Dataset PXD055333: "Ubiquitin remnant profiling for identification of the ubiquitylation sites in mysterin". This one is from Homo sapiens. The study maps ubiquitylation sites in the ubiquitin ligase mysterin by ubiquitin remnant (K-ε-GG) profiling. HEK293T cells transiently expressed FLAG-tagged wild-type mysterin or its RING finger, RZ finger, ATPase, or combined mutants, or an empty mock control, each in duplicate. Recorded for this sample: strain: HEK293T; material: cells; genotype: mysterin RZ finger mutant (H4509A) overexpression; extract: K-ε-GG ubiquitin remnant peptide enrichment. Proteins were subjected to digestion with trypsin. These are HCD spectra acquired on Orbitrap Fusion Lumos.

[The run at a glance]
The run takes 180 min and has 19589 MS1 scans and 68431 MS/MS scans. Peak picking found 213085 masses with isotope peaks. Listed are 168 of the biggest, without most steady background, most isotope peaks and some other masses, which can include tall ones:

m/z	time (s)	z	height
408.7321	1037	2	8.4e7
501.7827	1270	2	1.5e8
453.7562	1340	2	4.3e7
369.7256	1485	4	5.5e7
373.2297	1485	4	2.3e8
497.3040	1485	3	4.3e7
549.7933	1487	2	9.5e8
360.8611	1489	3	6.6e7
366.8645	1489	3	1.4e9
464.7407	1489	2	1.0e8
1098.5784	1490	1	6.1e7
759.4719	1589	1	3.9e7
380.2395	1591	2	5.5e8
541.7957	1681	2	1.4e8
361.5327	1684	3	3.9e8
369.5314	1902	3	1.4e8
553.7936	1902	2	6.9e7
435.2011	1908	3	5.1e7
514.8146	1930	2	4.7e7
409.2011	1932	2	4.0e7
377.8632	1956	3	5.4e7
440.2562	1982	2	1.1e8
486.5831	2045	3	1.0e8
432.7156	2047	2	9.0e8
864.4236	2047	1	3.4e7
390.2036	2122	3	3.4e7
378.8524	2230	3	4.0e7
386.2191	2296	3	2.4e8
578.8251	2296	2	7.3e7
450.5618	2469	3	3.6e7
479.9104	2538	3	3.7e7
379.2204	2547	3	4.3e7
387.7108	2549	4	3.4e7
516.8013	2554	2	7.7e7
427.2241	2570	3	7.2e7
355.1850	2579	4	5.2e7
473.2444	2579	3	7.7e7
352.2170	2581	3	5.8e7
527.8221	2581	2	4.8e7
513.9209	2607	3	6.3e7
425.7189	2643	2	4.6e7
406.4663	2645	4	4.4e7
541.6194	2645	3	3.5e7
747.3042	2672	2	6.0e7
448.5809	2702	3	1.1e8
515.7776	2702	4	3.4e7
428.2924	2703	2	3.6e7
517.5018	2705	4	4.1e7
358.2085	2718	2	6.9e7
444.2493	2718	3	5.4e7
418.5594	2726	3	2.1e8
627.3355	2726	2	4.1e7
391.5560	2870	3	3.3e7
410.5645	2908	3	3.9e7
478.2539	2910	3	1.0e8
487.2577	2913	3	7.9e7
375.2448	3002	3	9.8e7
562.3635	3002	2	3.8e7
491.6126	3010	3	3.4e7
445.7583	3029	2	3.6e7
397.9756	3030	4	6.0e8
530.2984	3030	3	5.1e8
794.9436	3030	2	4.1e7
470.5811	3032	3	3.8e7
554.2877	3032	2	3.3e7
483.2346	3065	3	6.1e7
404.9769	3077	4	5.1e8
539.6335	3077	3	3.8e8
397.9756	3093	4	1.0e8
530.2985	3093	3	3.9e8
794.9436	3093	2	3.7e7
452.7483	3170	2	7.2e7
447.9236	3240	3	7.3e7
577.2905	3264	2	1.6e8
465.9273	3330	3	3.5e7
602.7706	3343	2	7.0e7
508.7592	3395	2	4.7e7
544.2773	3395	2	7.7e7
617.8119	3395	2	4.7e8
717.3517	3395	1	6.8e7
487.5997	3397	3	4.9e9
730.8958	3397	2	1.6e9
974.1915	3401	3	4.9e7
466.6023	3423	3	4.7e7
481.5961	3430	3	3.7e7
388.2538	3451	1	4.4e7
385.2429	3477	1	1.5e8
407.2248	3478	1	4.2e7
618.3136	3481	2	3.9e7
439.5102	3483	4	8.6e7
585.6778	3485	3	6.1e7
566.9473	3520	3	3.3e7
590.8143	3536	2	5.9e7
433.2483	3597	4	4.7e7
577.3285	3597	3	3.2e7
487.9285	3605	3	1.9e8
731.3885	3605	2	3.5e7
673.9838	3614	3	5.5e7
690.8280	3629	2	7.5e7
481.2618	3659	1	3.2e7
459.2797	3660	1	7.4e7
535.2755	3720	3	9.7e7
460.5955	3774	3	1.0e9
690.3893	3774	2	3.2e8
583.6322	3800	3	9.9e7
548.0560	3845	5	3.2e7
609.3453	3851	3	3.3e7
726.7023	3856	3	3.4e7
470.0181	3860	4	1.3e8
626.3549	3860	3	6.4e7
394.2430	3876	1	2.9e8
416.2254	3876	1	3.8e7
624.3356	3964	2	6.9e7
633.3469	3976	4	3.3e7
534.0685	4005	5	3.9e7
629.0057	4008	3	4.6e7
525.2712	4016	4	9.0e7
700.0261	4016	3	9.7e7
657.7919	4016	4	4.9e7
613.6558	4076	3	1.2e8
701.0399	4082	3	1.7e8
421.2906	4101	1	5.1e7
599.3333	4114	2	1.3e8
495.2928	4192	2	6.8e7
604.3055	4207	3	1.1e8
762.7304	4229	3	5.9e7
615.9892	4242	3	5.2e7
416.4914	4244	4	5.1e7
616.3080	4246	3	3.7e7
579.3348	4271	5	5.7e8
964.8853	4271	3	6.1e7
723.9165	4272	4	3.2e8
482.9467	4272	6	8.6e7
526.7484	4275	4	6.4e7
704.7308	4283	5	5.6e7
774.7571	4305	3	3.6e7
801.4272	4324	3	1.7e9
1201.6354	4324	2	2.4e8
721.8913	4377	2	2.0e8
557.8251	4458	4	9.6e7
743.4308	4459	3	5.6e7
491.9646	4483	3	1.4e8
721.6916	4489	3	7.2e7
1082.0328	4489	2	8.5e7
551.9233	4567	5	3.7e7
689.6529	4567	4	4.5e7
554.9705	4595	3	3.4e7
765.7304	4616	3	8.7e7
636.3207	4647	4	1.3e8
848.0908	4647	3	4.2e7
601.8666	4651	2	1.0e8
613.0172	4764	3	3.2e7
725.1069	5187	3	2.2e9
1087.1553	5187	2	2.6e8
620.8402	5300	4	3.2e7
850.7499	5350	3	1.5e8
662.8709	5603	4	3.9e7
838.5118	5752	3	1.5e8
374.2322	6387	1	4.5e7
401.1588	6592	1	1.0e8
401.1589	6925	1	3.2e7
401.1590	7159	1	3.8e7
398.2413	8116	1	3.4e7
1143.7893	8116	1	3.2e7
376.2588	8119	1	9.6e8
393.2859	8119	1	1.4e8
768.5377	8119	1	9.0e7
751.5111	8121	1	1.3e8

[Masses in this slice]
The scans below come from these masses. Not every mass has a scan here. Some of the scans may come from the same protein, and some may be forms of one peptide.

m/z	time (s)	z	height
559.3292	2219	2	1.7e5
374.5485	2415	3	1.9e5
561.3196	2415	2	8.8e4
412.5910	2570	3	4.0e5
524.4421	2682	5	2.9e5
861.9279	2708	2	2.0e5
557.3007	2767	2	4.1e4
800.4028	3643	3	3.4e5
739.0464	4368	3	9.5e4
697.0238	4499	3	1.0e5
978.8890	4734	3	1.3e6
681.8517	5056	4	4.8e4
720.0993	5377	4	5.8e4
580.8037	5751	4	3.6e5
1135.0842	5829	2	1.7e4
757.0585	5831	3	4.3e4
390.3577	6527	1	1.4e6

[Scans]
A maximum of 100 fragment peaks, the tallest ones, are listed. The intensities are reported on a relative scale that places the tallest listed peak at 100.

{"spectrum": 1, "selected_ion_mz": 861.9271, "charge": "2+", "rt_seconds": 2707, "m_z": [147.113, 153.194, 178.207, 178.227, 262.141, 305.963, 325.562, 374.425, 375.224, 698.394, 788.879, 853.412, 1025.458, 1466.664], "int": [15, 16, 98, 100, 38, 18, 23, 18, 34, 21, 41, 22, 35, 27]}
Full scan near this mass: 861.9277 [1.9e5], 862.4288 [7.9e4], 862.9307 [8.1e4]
What each peak is: 147.113 y1 +K | 262.141 y2 +D | 375.224 y3 +L | 1025.458 y8 | 698.394 b5 | 788.879 b12^2 | 853.412 precursor-NH3^2
Likeliest peptide: KQQAK(+114.04)FDEC(+57.02)VLDK
Match confidence: 0.70
Other possibilities: K(+114.04)QQAKFDEC(+57.02)VLDK [0.20]
The site of the modification is ambiguous.
Protein: NADH dehydrogenase [ubiquinone] 1 alpha subcomplex subunit 8 (NDUFA8, P51970)

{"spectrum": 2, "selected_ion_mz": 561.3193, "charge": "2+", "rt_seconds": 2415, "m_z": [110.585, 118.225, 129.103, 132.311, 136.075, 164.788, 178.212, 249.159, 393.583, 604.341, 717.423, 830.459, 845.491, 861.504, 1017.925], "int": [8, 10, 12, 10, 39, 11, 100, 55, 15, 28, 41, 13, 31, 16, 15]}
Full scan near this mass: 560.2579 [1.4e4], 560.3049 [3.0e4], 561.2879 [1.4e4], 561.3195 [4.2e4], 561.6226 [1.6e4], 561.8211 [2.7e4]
What each peak is: 604.341 y5 | 717.423 y6 +L | 845.491 y7 +Q | 129.103 y1-H2O | 249.159 a2 | 136.075 Imm-Y
Likeliest peptide: LYQLSK(+114.04)AGK
Match confidence: 0.85
Other possibilities: none of these [0.15]
Protein: S-adenosylhomocysteine hydrolase-like protein 1 (AHCYL1, O43865) (or a close relative)

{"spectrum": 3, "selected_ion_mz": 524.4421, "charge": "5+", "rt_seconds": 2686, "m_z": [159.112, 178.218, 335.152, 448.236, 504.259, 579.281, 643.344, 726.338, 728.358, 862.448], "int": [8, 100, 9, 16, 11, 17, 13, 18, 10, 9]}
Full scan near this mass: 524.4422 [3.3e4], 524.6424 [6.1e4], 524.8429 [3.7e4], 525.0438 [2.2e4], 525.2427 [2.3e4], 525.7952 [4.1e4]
What each peak is: 335.152 y2 +C(+57.02)R | 448.236 y3 +L | 579.281 y4 +M | 726.338 y5 +F
Likeliest peptide: AAAHHYGAQC(+57.02)DKPNK(+114.04)EFMLC(+57.02)R
Match confidence: 0.45
Other possibilities: AAAHHYGAQC(+57.02)DK(+114.04)PNKEFMLC(+57.02)R [0.15]; none of these [0.40]
The site of the modification is ambiguous.
Protein: NADH dehydrogenase [ubiquinone] 1 alpha subcomplex subunit 8 (NDUFA8, P51970), if the peptide is right

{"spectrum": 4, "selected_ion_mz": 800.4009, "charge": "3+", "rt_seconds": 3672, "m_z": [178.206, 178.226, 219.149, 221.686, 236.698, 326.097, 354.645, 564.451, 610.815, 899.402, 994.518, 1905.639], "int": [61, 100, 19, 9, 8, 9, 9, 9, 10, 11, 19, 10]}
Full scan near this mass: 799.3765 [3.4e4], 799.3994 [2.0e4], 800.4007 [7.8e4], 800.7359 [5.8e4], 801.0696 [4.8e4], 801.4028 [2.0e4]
What each peak is: 994.518 y8 | 610.815 y10^2 +PE | 899.402 y15^2 | 219.149 a2
Likeliest peptide: FVLK(+114.04)NYGENPEAYNEELKK
Match confidence: 0.60
Other possibilities: none of these [0.40]
Protein: Tyrosine-protein phosphatase non-receptor type 23 (PTPN23, Q9H3S7), if the peptide is right

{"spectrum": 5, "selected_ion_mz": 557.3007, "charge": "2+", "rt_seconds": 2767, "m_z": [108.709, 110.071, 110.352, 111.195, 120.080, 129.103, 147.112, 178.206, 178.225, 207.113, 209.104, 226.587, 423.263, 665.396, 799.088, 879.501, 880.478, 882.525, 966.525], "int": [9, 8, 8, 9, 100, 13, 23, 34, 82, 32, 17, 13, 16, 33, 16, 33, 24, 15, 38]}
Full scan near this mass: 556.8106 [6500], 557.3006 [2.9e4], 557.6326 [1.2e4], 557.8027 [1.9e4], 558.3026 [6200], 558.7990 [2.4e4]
What each peak is: 147.112 y1 +K | 423.263 y3 +IY | 665.396 y4 +K(+114.04) | 879.501 y6 +DV | 966.525 y7 +S | 129.103 y1-H2O | 207.113 a2 | 120.080 Imm-F
Likeliest peptide: FSDVK(+114.04)IYK
Match confidence: 0.99
Protein: Polyribonucleotide 5'-hydroxyl-kinase Clp1 (CLP1, Q92989)

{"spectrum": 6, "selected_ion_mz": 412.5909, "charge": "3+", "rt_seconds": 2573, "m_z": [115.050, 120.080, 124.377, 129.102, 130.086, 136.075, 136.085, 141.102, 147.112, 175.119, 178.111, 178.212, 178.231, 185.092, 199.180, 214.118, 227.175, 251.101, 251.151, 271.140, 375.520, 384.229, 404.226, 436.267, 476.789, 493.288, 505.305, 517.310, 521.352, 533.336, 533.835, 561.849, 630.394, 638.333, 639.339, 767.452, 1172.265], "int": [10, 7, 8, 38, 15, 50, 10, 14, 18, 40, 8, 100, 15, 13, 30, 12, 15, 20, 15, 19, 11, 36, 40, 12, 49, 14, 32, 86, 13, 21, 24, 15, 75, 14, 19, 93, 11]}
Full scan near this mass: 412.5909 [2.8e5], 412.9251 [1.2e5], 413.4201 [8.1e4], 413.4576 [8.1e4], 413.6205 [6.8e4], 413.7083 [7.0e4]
What each peak is: 175.119 y1 +R | 404.226 y3 +TQ | 517.310 y4 +L | 630.394 y5 +I | 767.452 y6 +H | 384.229 y6^2 | 505.305 y7^2 +K(+114.04) | 561.849 y8^2 +L | 227.175 b2 +IL | 199.180 a2 | 251.151 int(HI) | 493.288 int(LK(+114.04)H)
Likeliest peptide: ILK(+114.04)HILTQR
Match confidence: 0.99
Protein: DNA polymerase alpha subunit B (POLA2, Q14181)

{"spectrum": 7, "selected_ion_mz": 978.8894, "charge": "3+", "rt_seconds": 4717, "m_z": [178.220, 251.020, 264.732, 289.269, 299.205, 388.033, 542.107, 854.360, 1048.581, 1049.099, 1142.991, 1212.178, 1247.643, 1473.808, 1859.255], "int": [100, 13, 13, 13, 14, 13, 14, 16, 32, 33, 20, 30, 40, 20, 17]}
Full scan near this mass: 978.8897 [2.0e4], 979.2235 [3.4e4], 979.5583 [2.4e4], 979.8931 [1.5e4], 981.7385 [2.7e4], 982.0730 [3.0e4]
What each peak is: no ion series assigned
Likeliest peptide: not identified

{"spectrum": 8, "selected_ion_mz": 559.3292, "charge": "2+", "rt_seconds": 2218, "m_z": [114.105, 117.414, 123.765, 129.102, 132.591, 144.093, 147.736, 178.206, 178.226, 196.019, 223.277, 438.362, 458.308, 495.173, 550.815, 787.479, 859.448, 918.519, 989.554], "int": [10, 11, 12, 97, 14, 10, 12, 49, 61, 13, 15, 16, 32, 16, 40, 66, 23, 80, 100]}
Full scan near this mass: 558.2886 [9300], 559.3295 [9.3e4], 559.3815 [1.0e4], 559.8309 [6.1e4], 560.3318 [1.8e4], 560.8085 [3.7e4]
What each peak is: 458.308 y4 | 787.479 y6 +SK(+114.04) | 918.519 y7 +M | 989.554 y8 +A | 550.815 precursor-NH3^2
Likeliest peptide: KAMSK(+114.04)LGLR
Match confidence: 0.99
Protein: Nascent polypeptide-associated complex subunit alpha (NACA, Q13765) (or a close relative)

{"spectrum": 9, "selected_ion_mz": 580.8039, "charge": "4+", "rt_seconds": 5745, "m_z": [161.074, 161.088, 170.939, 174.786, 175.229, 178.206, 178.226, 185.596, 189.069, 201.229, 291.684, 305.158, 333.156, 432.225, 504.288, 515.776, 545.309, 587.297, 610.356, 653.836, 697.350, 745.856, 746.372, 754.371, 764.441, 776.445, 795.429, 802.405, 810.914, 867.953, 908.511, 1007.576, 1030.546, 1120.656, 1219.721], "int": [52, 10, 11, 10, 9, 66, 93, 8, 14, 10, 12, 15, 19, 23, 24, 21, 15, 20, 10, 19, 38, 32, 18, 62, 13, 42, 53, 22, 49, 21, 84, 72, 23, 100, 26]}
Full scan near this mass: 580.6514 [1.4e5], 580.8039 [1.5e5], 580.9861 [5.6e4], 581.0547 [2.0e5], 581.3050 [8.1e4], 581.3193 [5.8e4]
What each peak is: 504.288 y3 +SK(+114.04)R | 764.441 y5 +FL | 1030.546 y7 +HE | 515.776 y7^2 | 653.836 y9^2 +FE | 697.350 y10^2 +S | 754.371 y11^2 +N | 810.914 y12^2 +L | 587.297 b6 | 745.856 y11-NH3^2 | 802.405 y12-NH3^2
Likeliest peptide: VGLTSEILNSFEHEFLSK(+114.04)R
Match confidence: 0.90
Protein: DNA polymerase alpha subunit B (POLA2, Q14181)

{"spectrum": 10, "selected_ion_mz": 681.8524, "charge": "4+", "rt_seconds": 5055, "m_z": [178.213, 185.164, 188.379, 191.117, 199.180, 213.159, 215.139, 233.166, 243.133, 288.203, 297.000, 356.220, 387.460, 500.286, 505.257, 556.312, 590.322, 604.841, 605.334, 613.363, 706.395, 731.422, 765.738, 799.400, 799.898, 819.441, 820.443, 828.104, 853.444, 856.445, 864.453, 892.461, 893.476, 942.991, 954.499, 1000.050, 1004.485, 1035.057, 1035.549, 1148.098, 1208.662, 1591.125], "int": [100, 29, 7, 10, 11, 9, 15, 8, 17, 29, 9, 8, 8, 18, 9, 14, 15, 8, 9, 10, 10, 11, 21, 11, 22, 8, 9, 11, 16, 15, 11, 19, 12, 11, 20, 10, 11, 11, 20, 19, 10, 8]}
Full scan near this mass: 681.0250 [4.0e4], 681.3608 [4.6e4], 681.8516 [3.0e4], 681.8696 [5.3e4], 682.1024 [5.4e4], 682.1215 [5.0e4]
What each peak is: 288.203 y2 +IR | 500.286 y4 +PD | 613.363 y5 +L | 820.443 y12^2 | 892.461 y14^2 +GS | 942.991 y15^2 +T | 1035.057 y17^2 +AL | 1148.098 y19^2 +PE | 765.738 y19^3 | 213.159 b2 +VL | 185.164 a2
Likeliest peptide: VLGC(+57.02)PEALTGSYKSMFQK(+114.04)LPDIR
Match confidence: 0.55
Other possibilities: VLGC(+57.02)PEALTGSYK(+114.04)SMFQKLPDIR [0.35]
The site of the modification is ambiguous.
Protein: DNA polymerase alpha subunit B (POLA2, Q14181)

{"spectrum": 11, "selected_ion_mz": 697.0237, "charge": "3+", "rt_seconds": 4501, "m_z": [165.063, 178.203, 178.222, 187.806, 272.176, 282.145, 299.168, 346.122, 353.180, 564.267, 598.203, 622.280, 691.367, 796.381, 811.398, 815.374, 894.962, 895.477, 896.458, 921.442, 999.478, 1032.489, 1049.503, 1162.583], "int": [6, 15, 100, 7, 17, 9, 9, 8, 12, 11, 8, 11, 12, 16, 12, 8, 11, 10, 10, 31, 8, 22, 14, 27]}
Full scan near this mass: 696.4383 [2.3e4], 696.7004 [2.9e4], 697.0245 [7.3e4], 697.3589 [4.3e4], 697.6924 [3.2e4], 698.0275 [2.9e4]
What each peak is: 622.280 y5 | 921.442 y7 +GK(+114.04) | 1049.503 y8 +Q | 1162.583 y9 +L | 299.168 b3 +QGL | 1032.489 y8-NH3 | 282.145 b3-NH3 | 353.180 b4-NH3 | 796.381 b8-H2O | 346.122 int(TDE)
Likeliest peptide: QGLAVTDEILQGK(+114.04)SDWSK
Match confidence: 0.90
Protein: Poly(A) polymerase gamma (PAPOLG, Q9BWT3)

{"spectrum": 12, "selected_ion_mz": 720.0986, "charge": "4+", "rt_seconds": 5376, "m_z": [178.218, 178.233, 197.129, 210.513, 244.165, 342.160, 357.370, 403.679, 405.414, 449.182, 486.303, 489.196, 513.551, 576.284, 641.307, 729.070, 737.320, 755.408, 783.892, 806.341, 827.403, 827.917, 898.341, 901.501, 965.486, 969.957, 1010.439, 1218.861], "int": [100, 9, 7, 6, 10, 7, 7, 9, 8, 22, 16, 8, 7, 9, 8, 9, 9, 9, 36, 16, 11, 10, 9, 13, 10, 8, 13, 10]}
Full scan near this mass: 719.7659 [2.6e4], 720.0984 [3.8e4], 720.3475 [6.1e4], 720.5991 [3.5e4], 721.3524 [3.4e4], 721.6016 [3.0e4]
What each peak is: 576.284 y4 | 965.486 y6 +FK(+114.04) | 783.892 y11^2 | 827.403 y12^2 +S | 737.320 b6 | 449.182 b7^2 +C(+57.02) | 1010.439 b8 +L | 489.196 int(PFED)
Likeliest peptide: HEQVENC(+57.02)LLTSPFEDIFK(+114.04)QC(+57.02)LR
Match confidence: 0.90
Protein: DNA polymerase alpha subunit B (POLA2, Q14181)

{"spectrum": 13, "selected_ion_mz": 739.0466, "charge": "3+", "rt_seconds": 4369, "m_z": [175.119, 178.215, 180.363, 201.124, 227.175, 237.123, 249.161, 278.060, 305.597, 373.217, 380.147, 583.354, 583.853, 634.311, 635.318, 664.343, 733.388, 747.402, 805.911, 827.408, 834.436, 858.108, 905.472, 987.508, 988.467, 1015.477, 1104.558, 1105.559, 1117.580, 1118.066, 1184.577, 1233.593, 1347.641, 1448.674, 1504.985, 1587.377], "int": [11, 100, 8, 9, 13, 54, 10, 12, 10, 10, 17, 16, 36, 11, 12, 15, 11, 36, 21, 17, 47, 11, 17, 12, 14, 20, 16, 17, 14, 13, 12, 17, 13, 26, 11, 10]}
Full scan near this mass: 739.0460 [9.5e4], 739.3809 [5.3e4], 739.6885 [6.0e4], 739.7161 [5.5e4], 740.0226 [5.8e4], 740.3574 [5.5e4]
What each peak is: 175.119 y1 +R | 634.311 y6 | 747.402 y7 +L | 1104.558 y10 +DEI | 905.472 y16^2 | 1105.559 y10 iso1
Likeliest peptide: K(+114.04)YSIFTEKDEILSDVASR
Match confidence: 0.80
Other possibilities: KYSIFTEK(+114.04)DEILSDVASR [0.10]
The site of the modification is ambiguous.
Protein: Cysteine protease ATG4B (ATG4B, Q9Y4P1)

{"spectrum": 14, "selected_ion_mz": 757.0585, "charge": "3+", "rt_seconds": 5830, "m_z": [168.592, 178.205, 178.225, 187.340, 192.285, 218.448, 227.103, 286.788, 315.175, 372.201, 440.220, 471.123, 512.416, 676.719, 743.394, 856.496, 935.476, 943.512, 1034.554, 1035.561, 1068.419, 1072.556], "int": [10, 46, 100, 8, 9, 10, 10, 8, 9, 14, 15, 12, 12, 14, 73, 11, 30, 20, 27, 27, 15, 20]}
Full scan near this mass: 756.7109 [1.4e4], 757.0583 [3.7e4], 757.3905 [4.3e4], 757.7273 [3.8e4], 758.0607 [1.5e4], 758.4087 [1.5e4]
What each peak is: 743.394 y6 | 372.201 y6^2 | 943.512 y8 +SL | 1072.556 y9 +E | 935.476 b10 | 1034.554 b11 +V | 1035.561 b11 iso1
Likeliest peptide: LGPGGLDPVEVYESLPEELQK
Match confidence: 0.90
Protein: Hsp90 co-chaperone Cdc37 (CDC37, Q16543)

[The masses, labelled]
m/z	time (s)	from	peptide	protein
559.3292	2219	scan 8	KAMSK(+114.04)LGLR	NACA (or a close relative)
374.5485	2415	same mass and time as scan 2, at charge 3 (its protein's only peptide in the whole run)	LYQLSK(+114.04)AGK	AHCYL1 (or a close relative) (rests on one peptide)
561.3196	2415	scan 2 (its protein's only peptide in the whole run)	LYQLSK(+114.04)AGK	AHCYL1 (or a close relative) (rests on one peptide)
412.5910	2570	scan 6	ILK(+114.04)HILTQR	POLA2
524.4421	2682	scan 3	AAAHHYGAQC(+57.02)DKPNK(+114.04)EFMLC(+57.02)R (only a guess)	NDUFA8, if the peptide is right
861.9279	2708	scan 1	KQQAK(+114.04)FDEC(+57.02)VLDK (site uncertain)	NDUFA8
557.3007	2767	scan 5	FSDVK(+114.04)IYK	CLP1
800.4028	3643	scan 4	FVLK(+114.04)NYGENPEAYNEELKK (uncertain)	PTPN23, if the peptide is right
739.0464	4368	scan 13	K(+114.04)YSIFTEKDEILSDVASR (site uncertain)	ATG4B
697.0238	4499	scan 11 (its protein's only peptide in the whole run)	QGLAVTDEILQGK(+114.04)SDWSK	PAPOLG (rests on one peptide)
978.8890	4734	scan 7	unknown	-
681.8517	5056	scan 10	VLGC(+57.02)PEALTGSYKSMFQK(+114.04)LPDIR (site uncertain)	POLA2
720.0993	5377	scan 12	HEQVENC(+57.02)LLTSPFEDIFK(+114.04)QC(+57.02)LR	POLA2
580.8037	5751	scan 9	VGLTSEILNSFEHEFLSK(+114.04)R	POLA2
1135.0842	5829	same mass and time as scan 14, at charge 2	LGPGGLDPVEVYESLPEELQK	CDC37
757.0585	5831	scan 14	LGPGGLDPVEVYESLPEELQK	CDC37
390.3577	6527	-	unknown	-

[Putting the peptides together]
- Scans 6, 9, 10 and 12: 4 peptides of DNA polymerase alpha subunit B (POLA2, Q14181). These scans cover residues 55-73, 195-217, 386-407 and 498-506 of its 598 residues.